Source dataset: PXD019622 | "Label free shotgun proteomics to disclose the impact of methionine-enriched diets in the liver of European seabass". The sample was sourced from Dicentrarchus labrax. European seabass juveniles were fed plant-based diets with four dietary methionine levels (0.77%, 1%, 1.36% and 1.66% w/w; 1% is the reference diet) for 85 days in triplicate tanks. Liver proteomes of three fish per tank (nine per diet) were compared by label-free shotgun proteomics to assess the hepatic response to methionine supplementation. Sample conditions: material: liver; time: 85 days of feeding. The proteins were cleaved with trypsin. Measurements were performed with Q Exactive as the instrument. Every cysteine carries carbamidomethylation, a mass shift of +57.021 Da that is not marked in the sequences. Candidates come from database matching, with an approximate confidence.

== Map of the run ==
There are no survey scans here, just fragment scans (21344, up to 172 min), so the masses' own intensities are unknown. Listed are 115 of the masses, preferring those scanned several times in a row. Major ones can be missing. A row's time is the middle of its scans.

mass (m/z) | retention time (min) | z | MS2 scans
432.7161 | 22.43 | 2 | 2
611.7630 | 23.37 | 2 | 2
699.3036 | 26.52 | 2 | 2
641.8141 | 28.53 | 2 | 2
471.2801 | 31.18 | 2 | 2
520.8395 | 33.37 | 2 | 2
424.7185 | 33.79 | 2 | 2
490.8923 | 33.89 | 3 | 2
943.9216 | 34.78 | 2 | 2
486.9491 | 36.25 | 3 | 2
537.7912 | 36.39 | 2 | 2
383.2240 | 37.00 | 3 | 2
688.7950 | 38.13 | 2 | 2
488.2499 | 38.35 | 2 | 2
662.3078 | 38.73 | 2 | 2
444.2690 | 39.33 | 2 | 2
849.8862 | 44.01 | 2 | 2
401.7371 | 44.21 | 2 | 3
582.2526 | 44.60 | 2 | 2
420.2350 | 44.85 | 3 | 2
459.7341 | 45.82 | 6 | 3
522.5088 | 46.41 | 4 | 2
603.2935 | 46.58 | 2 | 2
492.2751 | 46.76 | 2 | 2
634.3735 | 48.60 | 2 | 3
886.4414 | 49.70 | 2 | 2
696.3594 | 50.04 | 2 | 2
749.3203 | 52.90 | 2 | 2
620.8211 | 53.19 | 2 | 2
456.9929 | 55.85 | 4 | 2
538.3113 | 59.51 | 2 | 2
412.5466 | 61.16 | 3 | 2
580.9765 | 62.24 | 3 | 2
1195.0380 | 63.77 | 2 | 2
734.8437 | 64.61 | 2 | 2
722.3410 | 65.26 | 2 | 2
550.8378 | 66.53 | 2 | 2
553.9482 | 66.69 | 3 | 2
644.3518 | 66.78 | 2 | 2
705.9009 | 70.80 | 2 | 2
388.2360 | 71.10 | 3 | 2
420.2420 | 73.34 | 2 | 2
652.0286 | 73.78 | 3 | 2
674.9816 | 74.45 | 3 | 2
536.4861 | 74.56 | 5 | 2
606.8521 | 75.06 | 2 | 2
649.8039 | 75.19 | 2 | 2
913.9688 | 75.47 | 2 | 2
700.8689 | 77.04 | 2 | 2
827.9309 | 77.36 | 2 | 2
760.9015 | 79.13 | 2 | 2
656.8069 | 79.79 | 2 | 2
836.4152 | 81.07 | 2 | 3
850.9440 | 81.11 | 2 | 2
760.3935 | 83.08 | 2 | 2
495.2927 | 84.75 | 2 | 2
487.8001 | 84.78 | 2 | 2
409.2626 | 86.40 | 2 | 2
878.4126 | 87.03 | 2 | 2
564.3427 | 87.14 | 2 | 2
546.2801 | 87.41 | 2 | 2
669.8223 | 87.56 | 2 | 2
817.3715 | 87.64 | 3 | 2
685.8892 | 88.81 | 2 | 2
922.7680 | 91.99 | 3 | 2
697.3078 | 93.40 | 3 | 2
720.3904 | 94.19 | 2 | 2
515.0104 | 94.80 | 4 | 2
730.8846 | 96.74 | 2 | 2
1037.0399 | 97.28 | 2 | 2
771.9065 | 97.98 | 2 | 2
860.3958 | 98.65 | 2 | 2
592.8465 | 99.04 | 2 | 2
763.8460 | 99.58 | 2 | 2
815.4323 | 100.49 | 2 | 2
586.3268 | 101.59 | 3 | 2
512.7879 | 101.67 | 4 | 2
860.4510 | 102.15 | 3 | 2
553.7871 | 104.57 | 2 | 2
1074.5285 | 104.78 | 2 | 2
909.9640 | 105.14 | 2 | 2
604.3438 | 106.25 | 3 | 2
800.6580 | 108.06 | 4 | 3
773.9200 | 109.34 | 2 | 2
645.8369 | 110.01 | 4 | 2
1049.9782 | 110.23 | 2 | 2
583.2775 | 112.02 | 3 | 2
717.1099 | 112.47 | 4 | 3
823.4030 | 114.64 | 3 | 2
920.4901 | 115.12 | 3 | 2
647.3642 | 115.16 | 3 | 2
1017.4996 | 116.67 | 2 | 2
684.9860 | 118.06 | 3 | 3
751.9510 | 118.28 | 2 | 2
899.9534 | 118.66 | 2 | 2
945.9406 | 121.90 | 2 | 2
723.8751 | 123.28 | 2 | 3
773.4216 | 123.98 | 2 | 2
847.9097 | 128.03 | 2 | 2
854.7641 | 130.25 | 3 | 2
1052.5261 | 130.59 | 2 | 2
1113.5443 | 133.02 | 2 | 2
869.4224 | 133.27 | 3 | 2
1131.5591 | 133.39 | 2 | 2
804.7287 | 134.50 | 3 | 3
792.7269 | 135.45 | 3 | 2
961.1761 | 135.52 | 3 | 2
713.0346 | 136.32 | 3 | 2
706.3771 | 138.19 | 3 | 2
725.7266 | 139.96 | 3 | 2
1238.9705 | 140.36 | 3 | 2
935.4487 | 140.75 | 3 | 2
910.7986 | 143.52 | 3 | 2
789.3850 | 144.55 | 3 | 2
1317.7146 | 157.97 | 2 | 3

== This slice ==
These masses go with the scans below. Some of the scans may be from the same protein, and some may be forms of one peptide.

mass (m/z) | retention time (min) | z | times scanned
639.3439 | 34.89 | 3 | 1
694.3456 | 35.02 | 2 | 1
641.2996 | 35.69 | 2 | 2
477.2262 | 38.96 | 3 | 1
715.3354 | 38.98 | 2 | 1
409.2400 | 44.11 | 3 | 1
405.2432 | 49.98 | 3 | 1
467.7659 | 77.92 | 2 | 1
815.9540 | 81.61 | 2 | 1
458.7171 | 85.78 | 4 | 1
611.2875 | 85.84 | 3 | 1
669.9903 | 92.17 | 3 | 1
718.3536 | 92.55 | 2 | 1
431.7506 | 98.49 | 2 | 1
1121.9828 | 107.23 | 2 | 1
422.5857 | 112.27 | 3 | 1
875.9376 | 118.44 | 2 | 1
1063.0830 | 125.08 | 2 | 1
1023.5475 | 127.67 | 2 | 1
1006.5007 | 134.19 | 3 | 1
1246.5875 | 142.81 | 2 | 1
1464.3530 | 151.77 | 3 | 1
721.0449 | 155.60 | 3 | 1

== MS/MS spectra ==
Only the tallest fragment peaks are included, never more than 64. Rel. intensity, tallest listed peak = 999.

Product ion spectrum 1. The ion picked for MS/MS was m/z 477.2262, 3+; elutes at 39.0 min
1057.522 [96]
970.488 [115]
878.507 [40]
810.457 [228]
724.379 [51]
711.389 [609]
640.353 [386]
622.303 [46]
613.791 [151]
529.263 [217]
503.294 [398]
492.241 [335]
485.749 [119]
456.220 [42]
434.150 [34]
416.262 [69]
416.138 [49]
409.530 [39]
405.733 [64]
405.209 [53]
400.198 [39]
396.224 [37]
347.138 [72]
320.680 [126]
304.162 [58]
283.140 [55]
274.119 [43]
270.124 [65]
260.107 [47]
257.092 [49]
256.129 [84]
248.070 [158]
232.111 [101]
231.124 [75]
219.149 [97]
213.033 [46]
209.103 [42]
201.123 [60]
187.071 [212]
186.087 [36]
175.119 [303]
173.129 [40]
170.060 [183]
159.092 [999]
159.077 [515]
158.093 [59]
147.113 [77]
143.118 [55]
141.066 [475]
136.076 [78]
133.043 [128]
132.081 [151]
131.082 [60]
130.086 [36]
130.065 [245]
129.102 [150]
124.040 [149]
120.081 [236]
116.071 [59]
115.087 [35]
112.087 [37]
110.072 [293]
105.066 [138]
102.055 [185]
Peak labels: 175.119 = y(1) +R; 416.262 = y(3) +QL; 503.294 = y(4) +S; 640.353 = y(5) +H; 320.680 = y(5)^2; 711.389 = y(6) +A; 810.457 = y(7) +V; 405.733 = y(7)^2; 970.488 = y(8) +C; 485.749 = y(8)^2; 1057.522 = y(9) +S; 529.263 = y(9)^2; 622.303 = y(10)^2 +W; 187.071 = b(2) +GE; 158.093 = y(1)-17; 613.791 = y(10)-17^2; 159.077 = a(2); 209.103 = int AH; 232.111 = int CV-28; 248.070 = int SC; 260.107 = int CV; 274.119 = int WS; 347.138 = int SCV; 416.138 = int WSC-18; 434.150 = int WSC; 102.055 = immonium E; 110.072 = immonium H; 112.087 = immonium R-17; 133.043 = immonium C(cam); 159.092 = immonium W
Proposed sequence: GEWSCVAHSQLR, 99%
From: Fibronectin (fn1b, A0A8C4HY70)

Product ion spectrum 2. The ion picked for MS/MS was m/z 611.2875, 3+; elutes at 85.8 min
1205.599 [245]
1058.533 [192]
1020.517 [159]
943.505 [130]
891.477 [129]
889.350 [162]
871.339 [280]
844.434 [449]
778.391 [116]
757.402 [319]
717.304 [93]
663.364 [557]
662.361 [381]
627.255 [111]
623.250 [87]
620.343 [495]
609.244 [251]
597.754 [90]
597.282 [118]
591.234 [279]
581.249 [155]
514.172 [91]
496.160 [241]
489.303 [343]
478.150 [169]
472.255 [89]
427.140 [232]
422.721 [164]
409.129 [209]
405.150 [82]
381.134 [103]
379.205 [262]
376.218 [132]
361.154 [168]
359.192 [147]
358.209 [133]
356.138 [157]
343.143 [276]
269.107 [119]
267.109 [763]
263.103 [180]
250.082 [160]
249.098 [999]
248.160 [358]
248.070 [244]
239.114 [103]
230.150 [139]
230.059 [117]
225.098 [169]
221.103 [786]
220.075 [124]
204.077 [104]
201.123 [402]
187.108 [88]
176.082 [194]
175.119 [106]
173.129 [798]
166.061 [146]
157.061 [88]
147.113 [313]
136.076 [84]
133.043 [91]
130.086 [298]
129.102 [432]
Peak labels: 147.113 = y(1) +K; 248.160 = y(2) +T; 376.218 = y(3) +Q; 489.303 = y(4) +L; 620.343 = y(5) +M; 757.402 = y(6) +H; 379.205 = y(6)^2; 844.434 = y(7) +S; 422.721 = y(7)^2; 943.505 = y(8) +V; 472.255 = y(8)^2; 1058.533 = y(9) +D; 1205.599 = y(10) +F; 267.109 = b(2) +EH; 427.140 = b(3) +C; 514.172 = b(4) +S; 627.255 = b(5) +I; 889.350 = b(7) +FD; 129.102 = y(1)-18; 130.086 = y(1)-17; 230.150 = y(2)-18; 358.209 = y(3)-18; 359.192 = y(3)-17; 249.098 = b(2)-18; 409.129 = b(3)-18; 496.160 = b(4)-18; 609.244 = b(5)-18; 871.339 = b(7)-18; 597.754 = b(10)-18^2; 239.114 = a(2); 173.129 = int SI-28; 187.108 = int VS; 201.123 = int SI; 220.075 = int CS-28; 225.098 = int SH; 230.059 = int CS-18; 248.070 = int CS; 263.103 = int FD; 269.107 = int HM; 343.143 = int CSI-18; 356.138 = int SHM; 361.154 = int CSI; 133.043 = immonium C(cam)
Proposed sequence: EHCSIFDVSHMLQTK, 99%
From: Aminomethyltransferase (amt, A0A8P4G6J8)

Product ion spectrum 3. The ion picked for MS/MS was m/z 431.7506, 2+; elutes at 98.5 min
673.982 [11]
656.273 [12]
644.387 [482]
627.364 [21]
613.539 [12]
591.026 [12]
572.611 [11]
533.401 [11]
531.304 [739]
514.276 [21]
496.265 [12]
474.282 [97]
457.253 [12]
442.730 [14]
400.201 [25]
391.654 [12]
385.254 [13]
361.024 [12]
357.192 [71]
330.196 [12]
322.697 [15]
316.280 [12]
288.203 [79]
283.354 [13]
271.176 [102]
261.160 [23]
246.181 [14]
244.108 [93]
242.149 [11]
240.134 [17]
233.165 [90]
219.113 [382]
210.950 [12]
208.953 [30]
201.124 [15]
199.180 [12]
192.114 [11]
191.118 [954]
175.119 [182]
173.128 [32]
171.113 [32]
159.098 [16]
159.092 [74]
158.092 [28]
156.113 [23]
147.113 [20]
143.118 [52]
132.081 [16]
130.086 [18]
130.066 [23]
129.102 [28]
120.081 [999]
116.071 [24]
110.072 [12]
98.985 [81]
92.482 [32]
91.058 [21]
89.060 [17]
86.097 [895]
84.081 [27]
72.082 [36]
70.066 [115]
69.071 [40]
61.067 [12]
Peak labels: 175.119 = y(1) +R; 288.203 = y(2) +L; 474.282 = y(3) +W; 531.304 = y(4) +G; 644.387 = y(5) +I; 322.697 = y(5)^2; 219.113 = b(2) +AF; 158.092 = y(1)-17; 271.176 = y(2)-17; 457.253 = y(3)-17; 514.276 = y(4)-17; 627.364 = y(5)-17; 191.118 = a(2); 143.118 = int IG-28; 171.113 = int IG; 233.165 = int FI-28; 244.108 = int GW; 261.160 = int FI; 357.192 = int IGW; 86.097 = immonium L/I; 120.081 = immonium F; 159.092 = immonium W
Proposed sequence: AFIGWLR, 99%
From: SEC24 homolog A, COPII coat complex component (sec24a, A0A8C4GNT7)

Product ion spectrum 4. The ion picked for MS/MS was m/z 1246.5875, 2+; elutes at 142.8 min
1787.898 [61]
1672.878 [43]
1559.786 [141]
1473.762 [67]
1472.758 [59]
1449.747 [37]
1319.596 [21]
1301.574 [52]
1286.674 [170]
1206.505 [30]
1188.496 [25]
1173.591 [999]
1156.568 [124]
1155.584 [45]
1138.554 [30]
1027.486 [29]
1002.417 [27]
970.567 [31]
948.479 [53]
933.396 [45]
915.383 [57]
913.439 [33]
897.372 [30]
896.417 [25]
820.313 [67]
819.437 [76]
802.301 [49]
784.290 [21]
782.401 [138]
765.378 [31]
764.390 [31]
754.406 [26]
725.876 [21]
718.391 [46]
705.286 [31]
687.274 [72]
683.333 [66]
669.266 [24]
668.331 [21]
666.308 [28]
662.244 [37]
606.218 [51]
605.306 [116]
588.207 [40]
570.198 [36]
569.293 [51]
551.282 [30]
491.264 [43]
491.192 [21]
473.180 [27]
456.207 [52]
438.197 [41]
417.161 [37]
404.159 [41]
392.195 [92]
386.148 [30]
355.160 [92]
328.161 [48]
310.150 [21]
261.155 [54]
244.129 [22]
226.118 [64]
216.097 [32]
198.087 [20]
Peak labels: 261.155 = y(2) +NK; 392.195 = y(3) +M; 491.264 = y(4) +V; 605.306 = y(5) +N; 718.391 = y(6) +L; 819.437 = y(7) +T; 948.479 = y(8) +E; 1173.591 = y(10) +PQ; 1286.674 = y(11) +I; 1472.758 = y(12) +W; 1559.786 = y(13) +S; 1672.878 = y(14) +I; 1787.898 = y(15) +D; 216.097 = b(3) +GTG; 404.159 = b(5) +GM; 491.192 = b(6) +S; 606.218 = b(7) +D; 705.286 = b(8) +V; 820.313 = b(9) +D; 933.396 = b(10) +I; 1206.505 = b(12) +SW; 1319.596 = b(13) +I; 244.129 = y(2)-17; 1155.584 = y(10)-18; 1156.568 = y(10)-17; 198.087 = b(3)-18; 386.148 = b(5)-18; 473.180 = b(6)-18; 588.207 = b(7)-18; 687.274 = b(8)-18; 802.301 = b(9)-18; 915.383 = b(10)-18; 1002.417 = b(11)-18; 1188.496 = b(12)-18; 1301.574 = b(13)-18; 226.118 = int PQ; 355.160 = int PQE; 417.161 = int SDVD; 456.207 = int PQET; 569.293 = int PQETL; 683.333 = int PQETLN; 1473.762 = y(12) isotope
Proposed sequence: GTGGMSDVDISWIPQETLNVMNK, 99%
From: Translocon-associated protein subunit alpha (LOC127372471, A0A8P4GLF3)

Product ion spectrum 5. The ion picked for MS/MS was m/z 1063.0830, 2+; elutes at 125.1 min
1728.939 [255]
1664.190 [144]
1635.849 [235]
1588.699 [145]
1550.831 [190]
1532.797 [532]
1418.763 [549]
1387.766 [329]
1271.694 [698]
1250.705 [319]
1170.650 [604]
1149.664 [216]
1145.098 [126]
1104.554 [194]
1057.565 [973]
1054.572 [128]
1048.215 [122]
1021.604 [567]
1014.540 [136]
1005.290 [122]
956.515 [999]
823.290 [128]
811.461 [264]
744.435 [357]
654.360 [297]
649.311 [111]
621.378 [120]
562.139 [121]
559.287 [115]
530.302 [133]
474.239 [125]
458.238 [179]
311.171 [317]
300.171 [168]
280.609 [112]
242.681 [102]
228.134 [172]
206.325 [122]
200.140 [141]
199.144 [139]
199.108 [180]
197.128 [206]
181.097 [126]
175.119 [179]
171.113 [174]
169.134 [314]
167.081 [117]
Peak labels: 175.119 = y(1) +R; 530.302 = y(4) +QNI; 744.435 = y(6) +TL; 956.515 = y(8) +PD; 1057.565 = y(9) +T; 1170.650 = y(10) +I; 1271.694 = y(11) +T; 1418.763 = y(12) +F; 1532.797 = y(13) +N; 1728.939 = y(15) +PV; 199.144 = b(2) +VV; 1054.572 = p-17^2; 169.134 = int VP-28; 171.113 = int PT-28; 181.097 = int PT-18; 197.128 = int VP; 199.108 = int PT; 200.140 = int NI-28; 228.134 = int NI; 311.171 = int PVN; 458.238 = int PVNF; 559.287 = int PVNFT
Proposed sequence: VVPTPVNFTITPDTLQNIR, 99%
From: Vacuolar protein sorting-associated protein 26C (vps26c, A0A8C4GVZ5)

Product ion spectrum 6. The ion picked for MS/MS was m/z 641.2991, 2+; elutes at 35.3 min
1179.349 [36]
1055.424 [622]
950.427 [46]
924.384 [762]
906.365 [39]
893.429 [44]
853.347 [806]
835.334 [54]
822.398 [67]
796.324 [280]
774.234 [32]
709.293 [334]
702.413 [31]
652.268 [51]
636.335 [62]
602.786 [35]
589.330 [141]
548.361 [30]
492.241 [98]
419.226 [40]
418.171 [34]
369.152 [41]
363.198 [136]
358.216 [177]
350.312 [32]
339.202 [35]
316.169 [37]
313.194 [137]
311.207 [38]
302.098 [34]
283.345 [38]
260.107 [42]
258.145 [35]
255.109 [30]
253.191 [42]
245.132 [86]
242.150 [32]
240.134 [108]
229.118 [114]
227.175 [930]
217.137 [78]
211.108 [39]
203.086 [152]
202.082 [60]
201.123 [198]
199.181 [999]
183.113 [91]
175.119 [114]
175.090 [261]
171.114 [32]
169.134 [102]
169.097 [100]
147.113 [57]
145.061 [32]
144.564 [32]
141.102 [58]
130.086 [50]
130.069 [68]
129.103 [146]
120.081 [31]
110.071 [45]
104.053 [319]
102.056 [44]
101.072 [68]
Peak labels: 175.119 = y(1) +R; 363.198 = y(3) +ST; 492.241 = y(4) +E; 652.268 = y(5) +C; 709.293 = y(6) +G; 796.324 = y(7) +S; 853.347 = y(8) +G; 924.384 = y(9) +A; 1055.424 = y(10) +M; 227.175 = b(2) +LL; 358.216 = b(3) +M; 835.334 = y(8)-18; 418.171 = y(8)-18^2; 906.365 = y(9)-18; 199.181 = a(2); 145.061 = int GS; 175.090 = int MA-28; 202.082 = int GSG; 203.086 = int MA; 217.137 = int LM-28; 245.132 = int LM; 260.107 = int MAG; 316.169 = int LMA; 102.056 = immonium E; 104.053 = immonium M
Proposed sequence: LLMAGSGCESTR, 99%
From: 4-hydroxy-2-oxoglutarate aldolase, mitochondrial (hoga1, A0A8C4DU53)

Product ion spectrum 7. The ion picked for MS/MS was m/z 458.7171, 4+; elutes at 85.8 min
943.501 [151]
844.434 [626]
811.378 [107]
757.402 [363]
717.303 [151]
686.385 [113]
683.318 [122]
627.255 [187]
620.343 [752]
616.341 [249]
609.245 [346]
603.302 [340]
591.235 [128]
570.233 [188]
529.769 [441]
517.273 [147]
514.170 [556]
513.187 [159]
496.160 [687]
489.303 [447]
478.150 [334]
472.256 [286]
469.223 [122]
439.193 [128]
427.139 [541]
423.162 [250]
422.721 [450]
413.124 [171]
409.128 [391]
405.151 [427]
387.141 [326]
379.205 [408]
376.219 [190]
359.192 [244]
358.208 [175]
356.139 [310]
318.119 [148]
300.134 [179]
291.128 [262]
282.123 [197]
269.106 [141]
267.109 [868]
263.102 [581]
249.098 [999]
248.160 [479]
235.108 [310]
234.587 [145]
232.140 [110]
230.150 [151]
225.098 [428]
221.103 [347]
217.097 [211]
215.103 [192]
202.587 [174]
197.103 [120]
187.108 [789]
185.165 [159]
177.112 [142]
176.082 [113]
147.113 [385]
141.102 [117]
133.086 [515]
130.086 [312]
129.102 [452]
Same neutral mass as scan 2, in a different charge state and at about the same time. The peaks in common include scan 2's y(4), y(5), y(6), y(6)^2, y(7), y(7)^2, y(8) and y(8)^2.
Peak labels: 147.113 = y(1) +K; 248.160 = y(2) +T; 376.219 = y(3) +Q; 489.303 = y(4) +L; 620.343 = y(5) +M; 757.402 = y(6) +H; 379.205 = y(6)^2; 844.434 = y(7) +S; 422.721 = y(7)^2; 943.501 = y(8) +V; 472.256 = y(8)^2; 529.769 = y(9)^2 +D; 603.302 = y(10)^2 +F; 267.109 = b(2) +EH; 427.139 = b(3) +C; 514.170 = b(4) +S; 627.255 = b(5) +I; 129.102 = y(1)-18; 130.086 = y(1)-17; 230.150 = y(2)-18; 358.208 = y(3)-18; 359.192 = y(3)-17; 249.098 = b(2)-18; 409.128 = b(3)-18; 496.160 = b(4)-18; 609.245 = b(5)-18; 187.108 = int VS; 197.103 = int SH-28; 215.103 = int DV; 225.098 = int SH; 235.108 = int FD-28; 263.102 = int FD; 269.106 = int HM; 356.139 = int SHM; 439.193 = int DVSH; 469.223 = int SHML
Proposed sequence: EHCSIFDVSHMLQTK, 99%
From: Aminomethyltransferase (amt, A0A8P4G6J8)

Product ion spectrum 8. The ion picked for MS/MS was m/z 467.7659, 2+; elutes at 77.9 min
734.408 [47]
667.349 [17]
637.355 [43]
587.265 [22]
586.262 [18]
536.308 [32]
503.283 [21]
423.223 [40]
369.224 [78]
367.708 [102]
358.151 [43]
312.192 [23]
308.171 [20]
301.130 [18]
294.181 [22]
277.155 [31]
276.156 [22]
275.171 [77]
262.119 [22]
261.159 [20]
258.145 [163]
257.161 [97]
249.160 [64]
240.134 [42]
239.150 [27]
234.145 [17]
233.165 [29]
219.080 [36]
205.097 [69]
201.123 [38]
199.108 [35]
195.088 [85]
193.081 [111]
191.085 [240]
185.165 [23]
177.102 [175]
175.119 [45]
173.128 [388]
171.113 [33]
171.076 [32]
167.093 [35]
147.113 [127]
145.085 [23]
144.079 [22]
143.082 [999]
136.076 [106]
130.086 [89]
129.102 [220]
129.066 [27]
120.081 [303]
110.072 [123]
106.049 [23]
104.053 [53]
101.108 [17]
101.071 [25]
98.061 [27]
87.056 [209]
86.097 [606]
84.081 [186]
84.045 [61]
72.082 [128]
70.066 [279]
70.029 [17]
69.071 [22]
Peak labels: 147.113 = y(1) +K; 276.156 = y(2) +E; 423.223 = y(3) +F; 536.308 = y(4) +L; 637.355 = y(5) +T; 734.408 = y(6) +P; 367.708 = y(6)^2; 201.123 = b(2) +SL; 129.102 = y(1)-18; 130.086 = y(1)-17; 258.145 = y(2)-18; 173.128 = a(2); 294.181 = int LPT-18; 312.192 = int LPT; 70.066 = immonium P; 84.045 = immonium E-18; 84.081 = immonium K-17; 86.097 = immonium L/I; 101.108 = immonium K; 120.081 = immonium F
Proposed sequence: SLPTLFEK, 99%
From: SEC24 homolog A, COPII coat complex component (sec24a, A0A8C4GNT7)

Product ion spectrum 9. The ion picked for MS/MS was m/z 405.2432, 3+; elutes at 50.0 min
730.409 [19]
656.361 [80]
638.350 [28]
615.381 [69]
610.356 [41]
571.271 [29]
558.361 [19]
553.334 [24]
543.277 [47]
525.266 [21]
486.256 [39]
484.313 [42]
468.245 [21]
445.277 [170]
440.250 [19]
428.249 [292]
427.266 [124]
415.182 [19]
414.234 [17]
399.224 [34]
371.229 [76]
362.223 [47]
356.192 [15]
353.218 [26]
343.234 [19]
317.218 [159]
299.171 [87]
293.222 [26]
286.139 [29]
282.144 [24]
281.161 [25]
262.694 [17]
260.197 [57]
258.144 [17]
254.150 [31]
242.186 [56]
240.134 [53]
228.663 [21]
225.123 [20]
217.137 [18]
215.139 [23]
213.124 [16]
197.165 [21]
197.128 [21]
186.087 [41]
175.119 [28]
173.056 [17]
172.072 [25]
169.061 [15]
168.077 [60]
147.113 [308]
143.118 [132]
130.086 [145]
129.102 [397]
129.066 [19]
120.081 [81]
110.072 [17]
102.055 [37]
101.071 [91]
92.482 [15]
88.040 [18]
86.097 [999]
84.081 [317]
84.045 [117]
Peak labels: 147.113 = y(1) +K; 260.197 = y(2) +I; 317.218 = y(3) +G; 445.277 = y(4) +Q; 558.361 = y(5) +I; 615.381 = y(6) +G; 730.409 = y(7) +D; 242.186 = b(2) +LK; 371.229 = b(3) +E; 484.313 = b(4) +L; 656.361 = b(6) +DG; 129.102 = y(1)-18; 130.086 = y(1)-17; 427.266 = y(4)-18; 428.249 = y(4)-17; 353.218 = b(3)-18; 638.350 = b(6)-18; 440.250 = b(8)-18^2; 343.234 = a(3); 173.056 = int DG; 186.087 = int QG; 240.134 = int KE-18; 258.144 = int KE; 286.139 = int LDG; 299.171 = int GIQ; 356.192 = int GIQG; 399.224 = int LDGI; 415.182 = int ELDG; 486.256 = int KELD; 84.045 = immonium E-18; 84.081 = immonium K-17; 86.097 = immonium L/I; 88.040 = immonium D; 101.071 = immonium Q; 102.055 = immonium E
Proposed sequence: LKELDGIQGIK, 99%
From: Dehydrogenase/reductase SDR family member 6 (A0A8C4DI87)

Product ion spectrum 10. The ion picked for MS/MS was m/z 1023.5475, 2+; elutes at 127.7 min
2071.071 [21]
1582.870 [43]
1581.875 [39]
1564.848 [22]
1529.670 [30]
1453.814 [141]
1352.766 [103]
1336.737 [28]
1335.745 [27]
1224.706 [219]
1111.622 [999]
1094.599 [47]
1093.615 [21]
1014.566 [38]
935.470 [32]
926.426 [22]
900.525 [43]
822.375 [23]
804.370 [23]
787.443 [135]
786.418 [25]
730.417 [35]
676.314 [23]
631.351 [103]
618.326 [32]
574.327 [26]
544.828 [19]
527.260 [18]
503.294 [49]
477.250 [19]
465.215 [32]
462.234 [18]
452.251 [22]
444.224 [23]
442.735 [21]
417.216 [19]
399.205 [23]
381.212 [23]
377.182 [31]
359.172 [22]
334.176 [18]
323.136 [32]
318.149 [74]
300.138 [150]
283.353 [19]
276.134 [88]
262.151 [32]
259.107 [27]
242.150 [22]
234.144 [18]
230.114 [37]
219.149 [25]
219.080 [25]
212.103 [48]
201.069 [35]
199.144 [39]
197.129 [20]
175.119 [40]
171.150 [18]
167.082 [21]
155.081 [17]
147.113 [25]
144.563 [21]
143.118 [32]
Peak labels: 175.119 = y(1) +R; 262.151 = y(2) +S; 503.294 = y(4) +LQ; 574.327 = y(5) +A; 631.351 = y(6) +G; 730.417 = y(7) +V; 787.443 = y(8) +G; 900.525 = y(9) +L; 1014.566 = y(10) +N; 1111.622 = y(11) +P; 1224.706 = y(12) +L; 1352.766 = y(13) +Q; 1453.814 = y(14) +T; 1581.875 = y(15) +Q; 219.080 = b(2) +MS; 318.149 = b(3) +V; 465.215 = b(4) +F; 822.375 = b(7) +QTQ; 935.470 = b(8) +L; 1093.615 = y(11)-18; 1094.599 = y(11)-17; 1335.745 = y(13)-17; 1564.848 = y(15)-17; 201.069 = b(2)-18; 300.138 = b(3)-18; 676.314 = b(6)-18; 804.370 = b(7)-18; 212.103 = int PN; 230.114 = int QT; 242.150 = int QL; 276.134 = int FQ; 334.176 = int SVF; 359.172 = int FQT-18; 377.182 = int FQT; 462.234 = int SVFQ; 1336.737 = y(13)-17 isotope; 1582.870 = y(15) isotope
Proposed sequence: MSVFQTQLPNLGVGALQSR, 99%
From: SEC24 homolog A, COPII coat complex component (sec24a, A0A8C4GNT7)

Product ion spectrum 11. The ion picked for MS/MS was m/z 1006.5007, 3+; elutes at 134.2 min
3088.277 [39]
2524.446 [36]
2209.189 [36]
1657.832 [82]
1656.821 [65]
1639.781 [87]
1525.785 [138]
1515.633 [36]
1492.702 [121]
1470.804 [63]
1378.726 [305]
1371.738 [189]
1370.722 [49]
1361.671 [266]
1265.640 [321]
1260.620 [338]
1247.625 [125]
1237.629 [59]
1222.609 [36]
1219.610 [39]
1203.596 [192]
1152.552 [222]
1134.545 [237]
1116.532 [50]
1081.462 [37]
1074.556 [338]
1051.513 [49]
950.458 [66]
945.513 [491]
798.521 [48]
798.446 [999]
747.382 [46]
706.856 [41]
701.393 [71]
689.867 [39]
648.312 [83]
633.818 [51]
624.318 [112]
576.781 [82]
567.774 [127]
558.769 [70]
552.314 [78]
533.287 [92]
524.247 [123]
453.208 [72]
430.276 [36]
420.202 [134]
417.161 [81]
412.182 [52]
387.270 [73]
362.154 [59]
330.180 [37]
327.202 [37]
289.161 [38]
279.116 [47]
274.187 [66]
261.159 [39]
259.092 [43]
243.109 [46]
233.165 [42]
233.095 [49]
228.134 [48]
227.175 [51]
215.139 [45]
Peak labels: 274.187 = y(2) +VR; 387.270 = y(3) +I; 701.393 = y(6) +ANE; 798.446 = y(7) +P; 945.513 = y(8) +F; 1074.556 = y(9) +E; 1203.596 = y(10) +E; 1260.620 = y(11) +G; 1361.671 = y(12) +T; 1492.702 = y(13) +M; 1639.781 = y(14) +F; 227.175 = b(2) +LL; 552.314 = b(5) +TSH; 950.458 = b(9); 1051.513 = b(10) +T; 1152.552 = b(11) +T; 576.781 = b(11)^2; 1265.640 = b(12) +I; 1378.726 = b(13) +I; 689.867 = b(13)^2; 1525.785 = b(14) +F; 1656.821 = b(15) +M; 1134.545 = b(11)-18; 567.774 = b(11)-18^2; 1247.625 = b(12)-18; 624.318 = b(12)-18^2; 215.139 = int LT; 233.095 = int MT; 233.165 = int IF-28; 259.092 = int EE; 261.159 = int IF; 279.116 = int FM; 412.182 = int PANE; 417.161 = int TGEE; 1657.832 = b(15) isotope
Proposed sequence: LLTSHPDADTTIIFMTGEEFPANEIVR, 99%
From: Translocon-associated protein subunit alpha (LOC127372471, A0A8P4GLF3)

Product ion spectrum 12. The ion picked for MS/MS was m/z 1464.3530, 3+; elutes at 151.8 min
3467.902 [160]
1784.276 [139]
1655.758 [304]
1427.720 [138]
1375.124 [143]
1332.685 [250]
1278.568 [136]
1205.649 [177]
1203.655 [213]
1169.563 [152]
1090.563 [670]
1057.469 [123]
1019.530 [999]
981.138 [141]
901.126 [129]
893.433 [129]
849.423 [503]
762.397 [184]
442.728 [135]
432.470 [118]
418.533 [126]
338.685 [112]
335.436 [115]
Peak labels: 762.397 = y(7); 849.423 = y(8) +S; 1019.530 = y(10) +GL; 1090.563 = y(11) +A; 1203.655 = y(12) +L; 1332.685 = y(13) +E; 1169.563 = b(10); 1655.758 = b(14)
Proposed sequence: YLGQEEAQHIDEELFSEYGFSVDQLMELAGLSCATAIAR, 60%
From: NAD(P)H-hydrate epimerase (APOA1BP, A0A8C4ER03), if the peptide is right

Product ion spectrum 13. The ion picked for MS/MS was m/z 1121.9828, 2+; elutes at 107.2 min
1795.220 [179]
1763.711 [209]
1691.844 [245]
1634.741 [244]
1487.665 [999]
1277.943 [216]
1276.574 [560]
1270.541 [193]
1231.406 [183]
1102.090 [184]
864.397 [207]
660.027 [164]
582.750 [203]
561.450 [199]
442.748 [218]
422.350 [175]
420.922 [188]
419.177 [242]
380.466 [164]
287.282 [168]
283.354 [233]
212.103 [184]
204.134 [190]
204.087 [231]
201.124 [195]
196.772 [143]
Peak labels: 864.397 = y(8); 1276.574 = y(11) +PEW; 1487.665 = y(13) +PN; 1634.741 = y(14) +F; 201.124 = y(2)-17
Proposed sequence: MGQYEFPNPEWSDVSEEAK, 60%
From: non-specific serine/threonine protein kinase (mapkapk2a, A0A8C4DGK8), if the peptide is right

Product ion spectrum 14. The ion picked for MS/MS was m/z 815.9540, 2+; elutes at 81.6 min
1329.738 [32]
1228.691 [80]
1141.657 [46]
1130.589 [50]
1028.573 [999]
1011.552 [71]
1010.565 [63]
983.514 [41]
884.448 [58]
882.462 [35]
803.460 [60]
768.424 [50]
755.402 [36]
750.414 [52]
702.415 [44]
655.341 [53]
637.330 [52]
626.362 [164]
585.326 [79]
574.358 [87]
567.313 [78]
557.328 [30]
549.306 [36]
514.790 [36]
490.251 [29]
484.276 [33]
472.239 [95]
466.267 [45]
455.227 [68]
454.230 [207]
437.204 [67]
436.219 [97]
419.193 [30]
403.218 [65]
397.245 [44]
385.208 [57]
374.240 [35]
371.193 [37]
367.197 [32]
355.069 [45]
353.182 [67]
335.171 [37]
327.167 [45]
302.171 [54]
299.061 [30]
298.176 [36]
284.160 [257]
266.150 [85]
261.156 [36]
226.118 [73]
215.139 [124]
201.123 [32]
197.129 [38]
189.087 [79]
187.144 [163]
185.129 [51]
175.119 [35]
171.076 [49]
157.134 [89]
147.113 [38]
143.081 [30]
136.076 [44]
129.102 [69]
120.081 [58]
Peak labels: 147.113 = y(1) +K; 261.156 = y(2) +N; 374.240 = y(3) +L; 574.358 = y(5) +SL; 702.415 = y(6) +Q; 803.460 = y(7) +T; 466.267 = y(8)^2 +Q; 1028.573 = y(9) +P; 514.790 = y(9)^2; 1141.657 = y(10) +I; 1228.691 = y(11) +S; 1329.738 = y(12) +T; 189.087 = b(2) +ST; 302.171 = b(3) +L; 403.218 = b(4) +T; 490.251 = b(5) +S; 129.102 = y(1)-18; 557.328 = y(5)-17; 1010.565 = y(9)-18; 1011.552 = y(9)-17; 171.076 = b(2)-18; 284.160 = b(3)-18; 385.208 = b(4)-18; 472.239 = b(5)-18; 585.326 = b(6)-18; 187.144 = int TL-28; 197.129 = int TL-18; 201.123 = int SI; 215.139 = int TL; 226.118 = int PQ; 298.176 = int SIP; 327.167 = int PQT; 455.227 = int PQTQ; 655.341 = int PQTQSL
Proposed sequence: STLTSIPQTQSLLNK, 99%
From: SEC24 homolog A, COPII coat complex component (sec24a, A0A8C4GNT7)

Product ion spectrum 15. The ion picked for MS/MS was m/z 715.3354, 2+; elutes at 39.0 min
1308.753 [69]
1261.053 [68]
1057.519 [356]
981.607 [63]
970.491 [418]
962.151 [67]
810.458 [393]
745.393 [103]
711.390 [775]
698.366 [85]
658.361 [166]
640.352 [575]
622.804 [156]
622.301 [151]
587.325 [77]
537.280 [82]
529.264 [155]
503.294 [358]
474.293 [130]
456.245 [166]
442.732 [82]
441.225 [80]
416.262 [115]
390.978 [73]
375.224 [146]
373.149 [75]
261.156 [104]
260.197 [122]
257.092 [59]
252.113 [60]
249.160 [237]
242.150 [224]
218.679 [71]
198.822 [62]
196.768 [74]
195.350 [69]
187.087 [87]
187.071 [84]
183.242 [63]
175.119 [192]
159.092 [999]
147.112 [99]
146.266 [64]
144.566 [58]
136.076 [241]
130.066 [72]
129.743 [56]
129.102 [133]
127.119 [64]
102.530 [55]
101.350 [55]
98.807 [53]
Same neutral mass as scan 1, at another charge and at about the same time. Shared peaks include scan 1's y(4), y(5), y(6), y(7), y(8), y(9), y(9)^2 and y(10)^2.
Peak labels: 175.119 = y(1) +R; 416.262 = y(3) +QL; 503.294 = y(4) +S; 640.352 = y(5) +H; 711.390 = y(6) +A; 810.458 = y(7) +V; 970.491 = y(8) +C; 1057.519 = y(9) +S; 529.264 = y(9)^2; 622.301 = y(10)^2 +W; 187.071 = b(2) +GE; 373.149 = b(3) +W; 242.150 = int QL; 159.092 = immonium W; 622.804 = y(10)^2 isotope
Proposed sequence: GEWSCVAHSQLR, 99%
From: Fibronectin (fn1b, A0A8C4HY70)

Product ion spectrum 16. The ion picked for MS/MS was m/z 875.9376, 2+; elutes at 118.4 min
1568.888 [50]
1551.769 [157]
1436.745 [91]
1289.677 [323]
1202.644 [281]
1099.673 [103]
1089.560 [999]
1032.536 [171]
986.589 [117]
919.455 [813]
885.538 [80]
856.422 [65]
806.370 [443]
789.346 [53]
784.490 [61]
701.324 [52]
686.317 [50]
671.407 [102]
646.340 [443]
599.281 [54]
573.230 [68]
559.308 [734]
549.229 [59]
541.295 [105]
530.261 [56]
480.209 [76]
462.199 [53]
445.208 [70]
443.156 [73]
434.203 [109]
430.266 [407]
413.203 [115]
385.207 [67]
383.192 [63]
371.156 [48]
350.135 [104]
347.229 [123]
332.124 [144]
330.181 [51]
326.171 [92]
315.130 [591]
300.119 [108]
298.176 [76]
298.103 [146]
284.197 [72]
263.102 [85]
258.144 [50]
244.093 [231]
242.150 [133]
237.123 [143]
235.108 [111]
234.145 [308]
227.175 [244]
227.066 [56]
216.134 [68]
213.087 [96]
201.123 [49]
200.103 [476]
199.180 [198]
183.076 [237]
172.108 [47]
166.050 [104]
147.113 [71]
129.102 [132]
Peak labels: 147.113 = y(1) +K; 234.145 = y(2) +S; 347.229 = y(3) +I; 559.308 = y(5) +PD; 646.340 = y(6) +S; 806.370 = y(7) +C; 919.455 = y(8) +L; 1032.536 = y(9) +I; 1089.560 = y(10) +G; 1202.644 = y(11) +L; 1289.677 = y(12) +S; 1436.745 = y(13) +F; 1551.769 = y(14) +D; 200.103 = b(2) +AQ; 315.130 = b(3) +D; 462.199 = b(4) +F; 549.229 = b(5) +S; 129.102 = y(1)-18; 216.134 = y(2)-18; 541.295 = y(5)-18; 789.346 = y(7)-17; 183.076 = b(2)-17; 298.103 = b(3)-17; 701.324 = b(7)-18; 172.108 = a(2); 434.203 = a(4); 199.180 = int IL-28; 201.123 = int SL; 213.087 = int PD; 227.175 = int IL; 235.108 = int FS; 244.093 = int QD; 258.144 = int SLG; 263.102 = int DF; 284.197 = int LGI; 300.119 = int SPD; 326.171 = int PDI; 332.124 = int DFS-18; 350.135 = int DFS; 413.203 = int SPDI
Proposed sequence: AQDFSLGILCSPDISK, 99%
From: Retinol dehydrogenase 1 (rdh1, A0A8C4IL34)

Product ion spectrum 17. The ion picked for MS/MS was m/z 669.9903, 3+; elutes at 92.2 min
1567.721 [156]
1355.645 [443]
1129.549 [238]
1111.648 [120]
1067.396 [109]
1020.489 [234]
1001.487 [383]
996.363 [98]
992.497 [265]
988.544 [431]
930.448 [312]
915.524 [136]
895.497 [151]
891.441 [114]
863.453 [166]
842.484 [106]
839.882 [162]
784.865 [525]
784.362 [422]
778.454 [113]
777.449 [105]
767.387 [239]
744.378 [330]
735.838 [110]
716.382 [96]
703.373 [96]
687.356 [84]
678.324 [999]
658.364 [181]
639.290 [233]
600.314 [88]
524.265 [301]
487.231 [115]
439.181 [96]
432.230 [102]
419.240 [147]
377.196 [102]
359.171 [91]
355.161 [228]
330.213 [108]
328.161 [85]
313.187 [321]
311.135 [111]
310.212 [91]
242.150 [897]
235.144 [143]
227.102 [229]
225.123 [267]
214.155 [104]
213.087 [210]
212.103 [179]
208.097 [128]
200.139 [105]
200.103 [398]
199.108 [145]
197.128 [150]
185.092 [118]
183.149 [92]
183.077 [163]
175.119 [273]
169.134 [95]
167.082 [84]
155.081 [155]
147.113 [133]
Peak labels: 175.119 = y(1) +R; 377.196 = y(3) +MA; 524.265 = y(4) +F; 639.290 = y(5) +D; 767.387 = y(6) +K; 930.448 = y(7) +Y; 1001.487 = y(8) +A; 1129.549 = y(9) +Q; 1355.645 = y(11) +PE; 678.324 = y(11)^2; 735.838 = y(12)^2 +D; 1567.721 = y(13) +P; 784.362 = y(13)^2; 242.150 = b(2) +IQ; 313.187 = b(3) +A; 839.882 = y(14)-17^2; 225.123 = b(2)-17; 214.155 = a(2); 185.092 = int PD-28; 199.108 = int PE-28; 200.103 = int QA; 213.087 = int PD; 227.102 = int PE; 328.161 = int QAQ; 355.161 = int PEQ; 439.181 = int PDPE; 784.865 = y(13)^2 isotope
Proposed sequence: IQAQPDPEQAYKDFMAR, 99%
From: Dehydrogenase/reductase SDR family member 6 (A0A8C4DI87)

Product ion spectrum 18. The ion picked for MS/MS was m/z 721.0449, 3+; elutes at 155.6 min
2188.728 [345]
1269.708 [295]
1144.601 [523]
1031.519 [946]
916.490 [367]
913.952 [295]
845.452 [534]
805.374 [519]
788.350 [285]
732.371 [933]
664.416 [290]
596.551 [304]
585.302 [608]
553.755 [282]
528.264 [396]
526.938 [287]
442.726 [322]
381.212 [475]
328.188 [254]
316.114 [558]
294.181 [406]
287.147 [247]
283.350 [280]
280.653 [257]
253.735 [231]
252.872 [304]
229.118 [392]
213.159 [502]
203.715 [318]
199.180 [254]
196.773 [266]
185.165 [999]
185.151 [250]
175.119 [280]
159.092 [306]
Peak labels: 294.181 = y(2) +FK; 381.212 = y(3) +S; 585.302 = y(5) +GF; 732.371 = y(6) +F; 845.452 = y(7) +I; 916.490 = y(8) +A; 1031.519 = y(9) +D; 1144.601 = y(10) +I; 213.159 = b(2) +VI; 328.188 = b(3) +D; 528.264 = b(5) +EA; 805.374 = b(7) +YN; 788.350 = b(7)-17; 185.165 = a(2); 229.118 = int ID; 316.114 = int DEA
Proposed sequence: VIDEAYNLVIDAIFGFSFK, 99%
From: NAD(P)H-hydrate epimerase (APOA1BP, A0A8C4ER03)

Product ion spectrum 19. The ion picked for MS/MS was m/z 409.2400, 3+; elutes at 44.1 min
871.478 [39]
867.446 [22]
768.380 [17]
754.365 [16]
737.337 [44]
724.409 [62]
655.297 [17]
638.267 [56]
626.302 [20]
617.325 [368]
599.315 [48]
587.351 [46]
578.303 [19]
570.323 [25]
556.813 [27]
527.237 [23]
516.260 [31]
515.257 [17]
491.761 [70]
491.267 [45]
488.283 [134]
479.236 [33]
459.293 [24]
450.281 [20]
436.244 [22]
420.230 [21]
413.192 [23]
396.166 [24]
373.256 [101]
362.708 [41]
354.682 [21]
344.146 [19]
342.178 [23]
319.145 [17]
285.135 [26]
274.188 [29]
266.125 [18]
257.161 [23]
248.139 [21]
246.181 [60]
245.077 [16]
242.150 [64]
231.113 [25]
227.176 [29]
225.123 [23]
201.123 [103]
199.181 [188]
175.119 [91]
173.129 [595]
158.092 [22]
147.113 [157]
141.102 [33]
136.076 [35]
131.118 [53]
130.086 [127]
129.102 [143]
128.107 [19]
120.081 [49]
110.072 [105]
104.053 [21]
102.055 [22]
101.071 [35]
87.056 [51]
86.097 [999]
Peak labels: 147.113 = y(1) +K; 246.181 = y(2) +V; 173.129 = y(3)^2 +V; 459.293 = y(4) +N; 587.351 = y(5) +Q; 724.409 = y(6) +H; 362.708 = y(6)^2; 871.478 = y(7) +F; 436.244 = y(7)^2; 556.813 = y(9)^2 +LQ; 227.176 = b(2) +LL; 129.102 = y(1)-18; 130.086 = y(1)-17; 570.323 = y(5)-17; 491.761 = y(8)-17^2; 199.181 = a(2); 242.150 = int LQ; 266.125 = int HQ; 285.135 = int FH; 342.178 = int QNV; 413.192 = int QFH; 479.236 = int HQNV; 527.237 = int FHQN; 86.097 = immonium L/I; 87.056 = immonium N; 101.071 = immonium Q; 110.072 = immonium H; 120.081 = immonium F
Proposed sequence: LLQFHQNVVK, 99%
From: Glutathione S-transferase LANCL1 (lancl1, A0A8P4FVB0)

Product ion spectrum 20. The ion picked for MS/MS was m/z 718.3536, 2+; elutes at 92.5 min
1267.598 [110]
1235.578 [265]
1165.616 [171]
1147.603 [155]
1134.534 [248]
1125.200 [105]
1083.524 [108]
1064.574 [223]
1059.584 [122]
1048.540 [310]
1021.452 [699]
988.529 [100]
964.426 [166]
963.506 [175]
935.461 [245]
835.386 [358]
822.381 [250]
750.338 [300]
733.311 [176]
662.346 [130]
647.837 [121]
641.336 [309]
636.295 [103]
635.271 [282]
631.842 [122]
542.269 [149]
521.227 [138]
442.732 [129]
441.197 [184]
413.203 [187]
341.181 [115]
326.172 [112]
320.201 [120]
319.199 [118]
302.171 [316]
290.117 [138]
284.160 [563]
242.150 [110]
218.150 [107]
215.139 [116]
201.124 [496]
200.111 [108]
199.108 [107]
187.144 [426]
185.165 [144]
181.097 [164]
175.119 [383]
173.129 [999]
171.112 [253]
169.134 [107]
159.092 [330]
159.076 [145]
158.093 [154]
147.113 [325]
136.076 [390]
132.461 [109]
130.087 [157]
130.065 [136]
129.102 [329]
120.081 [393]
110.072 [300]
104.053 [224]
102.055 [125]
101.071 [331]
Peak labels: 175.119 = y(1) +R; 521.227 = y(3) +CW; 635.271 = y(4) +N; 835.386 = y(6) +SI; 964.426 = y(7) +E; 1021.452 = y(8) +G; 1134.534 = y(9) +L; 1235.578 = y(10) +T; 201.124 = b(2) +SI; 302.171 = b(3) +T; 158.093 = y(1)-17; 284.160 = b(3)-18; 173.129 = a(2); 102.055 = immonium E; 159.092 = immonium W
Proposed sequence: SITLGESINCWR, 99%
From: Tsukushi small leucine rich proteoglycan homolog (Xenopus laevis) (tsku, A0A8P4KNT2)

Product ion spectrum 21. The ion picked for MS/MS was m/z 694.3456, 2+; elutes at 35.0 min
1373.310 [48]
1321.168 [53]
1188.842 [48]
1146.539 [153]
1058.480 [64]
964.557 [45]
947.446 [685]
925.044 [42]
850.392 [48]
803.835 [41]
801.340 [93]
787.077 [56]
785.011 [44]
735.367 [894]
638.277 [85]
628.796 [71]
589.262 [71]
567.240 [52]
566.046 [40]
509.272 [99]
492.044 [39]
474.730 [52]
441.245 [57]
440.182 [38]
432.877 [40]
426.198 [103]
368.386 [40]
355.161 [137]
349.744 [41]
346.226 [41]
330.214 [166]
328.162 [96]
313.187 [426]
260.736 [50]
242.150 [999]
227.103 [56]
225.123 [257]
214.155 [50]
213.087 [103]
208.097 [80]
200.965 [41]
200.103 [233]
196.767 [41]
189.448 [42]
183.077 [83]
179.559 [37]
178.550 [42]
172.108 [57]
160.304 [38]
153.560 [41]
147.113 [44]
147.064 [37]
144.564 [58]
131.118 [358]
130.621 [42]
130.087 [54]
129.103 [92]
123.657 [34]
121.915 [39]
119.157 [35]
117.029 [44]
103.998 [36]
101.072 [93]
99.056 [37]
Compared with scan 17, this peptide measures about 620.27 Da lighter. The peaks in common include that scan's b(2) and b(3). Shifted by that mass: scan 17's y(6) to 147.113 (y(1) here), y(9) to 509.272 (y(4) here), y(11) to 735.367 (y(6) here), y(13) to 947.446 (y(8) here).
Peak labels: 147.113 = y(1) +K; 509.272 = y(4) +QAY; 735.367 = y(6) +PE; 850.392 = y(7) +D; 947.446 = y(8) +P; 1146.539 = y(10) +AQ; 242.150 = b(2) +IQ; 313.187 = b(3) +A; 441.245 = b(4) +Q; 129.103 = y(1)-18; 130.087 = y(1)-17; 1058.480 = y(9)-17; 628.796 = y(11)-18^2; 225.123 = b(2)-17; 214.155 = a(2); 172.108 = int QA-28; 200.103 = int QA; 213.087 = int PD; 227.103 = int PE; 328.162 = int QAQ; 355.161 = int PEQ; 426.198 = int PEQA; 567.240 = int PDPEQ; 589.262 = int PEQAY; 638.277 = int PDPEQA; 101.072 = immonium Q
Proposed sequence: IQAQPDPEQAYK, 99%
From: Dehydrogenase/reductase SDR family member 6 (A0A8C4DI87)

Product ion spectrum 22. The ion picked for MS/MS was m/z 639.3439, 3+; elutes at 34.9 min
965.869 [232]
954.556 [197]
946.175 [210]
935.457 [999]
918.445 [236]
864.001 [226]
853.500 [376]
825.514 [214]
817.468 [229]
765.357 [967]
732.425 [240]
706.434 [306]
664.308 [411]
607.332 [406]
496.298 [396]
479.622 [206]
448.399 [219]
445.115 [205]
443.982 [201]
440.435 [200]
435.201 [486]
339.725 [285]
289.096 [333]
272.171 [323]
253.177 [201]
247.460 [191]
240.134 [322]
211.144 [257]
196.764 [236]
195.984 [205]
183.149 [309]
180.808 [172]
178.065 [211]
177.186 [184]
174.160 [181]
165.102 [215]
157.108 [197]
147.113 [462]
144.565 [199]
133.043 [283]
Peak labels: 147.113 = y(1) +K; 435.201 = y(3) +CQ; 664.308 = y(5) +TQ; 765.357 = y(6) +T; 935.457 = y(8) +GL; 496.298 = b(4); 706.434 = b(6) +PL; 853.500 = b(7) +F; 133.043 = immonium C(cam)
Proposed sequence: RPNKPLFQGLTTQCQK, 99%
From: NAD(P)H-hydrate epimerase (APOA1BP, A0A8C4ER03)

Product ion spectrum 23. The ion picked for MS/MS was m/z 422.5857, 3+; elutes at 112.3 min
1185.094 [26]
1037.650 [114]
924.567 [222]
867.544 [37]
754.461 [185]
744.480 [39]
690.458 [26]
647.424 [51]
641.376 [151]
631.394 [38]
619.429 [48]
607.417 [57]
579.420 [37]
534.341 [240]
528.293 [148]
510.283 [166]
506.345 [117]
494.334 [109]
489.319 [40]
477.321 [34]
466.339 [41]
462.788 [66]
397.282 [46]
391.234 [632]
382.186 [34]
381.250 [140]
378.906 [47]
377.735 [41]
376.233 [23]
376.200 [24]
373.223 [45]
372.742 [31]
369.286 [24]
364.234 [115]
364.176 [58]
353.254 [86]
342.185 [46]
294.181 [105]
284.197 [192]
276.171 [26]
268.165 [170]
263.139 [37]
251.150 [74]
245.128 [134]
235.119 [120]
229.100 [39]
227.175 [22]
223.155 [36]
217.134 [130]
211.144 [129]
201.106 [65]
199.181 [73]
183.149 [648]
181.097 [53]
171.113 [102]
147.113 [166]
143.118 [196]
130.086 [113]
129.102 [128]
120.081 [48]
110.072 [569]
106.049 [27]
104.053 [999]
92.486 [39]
Peak labels: 147.113 = y(1) +K; 294.181 = y(2) +F; 391.234 = y(3) +P; 528.293 = y(4) +H; 641.376 = y(5) +L; 754.461 = y(6) +L; 377.735 = y(6)^2; 867.544 = y(7) +L; 924.567 = y(8) +G; 462.788 = y(8)^2; 1037.650 = y(9) +L; 378.906 = y(10)^3 +P; 229.100 = b(2) +MP; 342.185 = b(3) +L; 129.102 = y(1)-18; 130.086 = y(1)-17; 276.171 = y(2)-18; 373.223 = y(3)-18; 510.283 = y(4)-18; 201.106 = a(2); 143.118 = int LG-28; 171.113 = int LG; 183.149 = int PL-28; 199.181 = int LL-28; 211.144 = int PL; 217.134 = int PF-28; 223.155 = int LH-28; 227.175 = int LL; 235.119 = int HP; 245.128 = int PF; 251.150 = int LH; 268.165 = int PLG; 284.197 = int LGL; 364.234 = int LLH; 381.250 = int PLGL; 382.186 = int HPF; 397.282 = int LGLL; 477.321 = int LLLH; 494.334 = int PLGLL; 607.417 = int PLGLLL; 104.053 = immonium M; 110.072 = immonium H; 120.081 = immonium F
Proposed sequence: MPLGLLLHPFK, 99%
From: SEC24 homolog A, COPII coat complex component (sec24a, A0A8C4GNT7)

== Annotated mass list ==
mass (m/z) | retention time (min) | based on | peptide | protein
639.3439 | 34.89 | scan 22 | RPNKPLFQGLTTQCQK | APOA1BP
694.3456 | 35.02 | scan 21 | IQAQPDPEQAYK | Dehydrogenase/reductase SDR family member 6 (A0A8C4DI87)
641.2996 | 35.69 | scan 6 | LLMAGSGCESTR | hoga1
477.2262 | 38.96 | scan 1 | GEWSCVAHSQLR | fn1b
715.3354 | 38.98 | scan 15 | GEWSCVAHSQLR | fn1b
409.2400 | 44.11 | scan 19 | LLQFHQNVVK | lancl1
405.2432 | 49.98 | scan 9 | LKELDGIQGIK | Dehydrogenase/reductase SDR family member 6 (A0A8C4DI87)
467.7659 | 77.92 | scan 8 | SLPTLFEK | sec24a
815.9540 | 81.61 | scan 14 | STLTSIPQTQSLLNK | sec24a
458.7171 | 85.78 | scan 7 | EHCSIFDVSHMLQTK | amt
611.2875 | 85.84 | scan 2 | EHCSIFDVSHMLQTK | amt
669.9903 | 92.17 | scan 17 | IQAQPDPEQAYKDFMAR | Dehydrogenase/reductase SDR family member 6 (A0A8C4DI87)
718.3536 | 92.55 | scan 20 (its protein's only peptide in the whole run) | SITLGESINCWR | tsku (rests on one peptide)
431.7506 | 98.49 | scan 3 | AFIGWLR | sec24a
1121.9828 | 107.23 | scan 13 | MGQYEFPNPEWSDVSEEAK (uncertain) | mapkapk2a, if the peptide is right
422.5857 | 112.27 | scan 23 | MPLGLLLHPFK | sec24a
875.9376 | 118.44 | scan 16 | AQDFSLGILCSPDISK | rdh1
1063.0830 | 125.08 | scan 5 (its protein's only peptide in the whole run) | VVPTPVNFTITPDTLQNIR | vps26c (rests on one peptide)
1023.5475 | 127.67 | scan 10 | MSVFQTQLPNLGVGALQSR | sec24a
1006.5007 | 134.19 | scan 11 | LLTSHPDADTTIIFMTGEEFPANEIVR | Translocon-associated protein subunit alpha (A0A8P4GLF3)
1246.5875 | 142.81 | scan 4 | GTGGMSDVDISWIPQETLNVMNK | Translocon-associated protein subunit alpha (A0A8P4GLF3)
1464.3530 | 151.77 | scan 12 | YLGQEEAQHIDEELFSEYGFSVDQLMELAGLSCATAIAR (uncertain) | APOA1BP, if the peptide is right
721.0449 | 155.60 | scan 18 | VIDEAYNLVIDAIFGFSFK | APOA1BP

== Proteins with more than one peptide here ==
- Scans 3, 8, 10, 14 and 23: 5 peptides of SEC24 homolog A, COPII coat complex component (sec24a, A0A8C4GNT7). These scans cover residues 467-481, 484-494, 680-687, 713-731 and 1117-1123 of its 1173 residues.
- Scans 4 and 11: 2 peptides of Translocon-associated protein subunit alpha (LOC127372471, A0A8P4GLF3). These scans cover residues 78-104 and 246-268 of its 287 residues.
- Scans 9, 17 and 21: 3 peptides of Dehydrogenase/reductase SDR family member 6 (A0A8C4DI87). These scans cover residues 67-77 and 213-229 of its 269 residues.
- Scans 18 and 22: 2 peptides of NAD(P)H-hydrate epimerase (APOA1BP, A0A8C4ER03). These scans cover residues 142-157 and 171-189 of its 283 residues. Scan 12 may belong here too.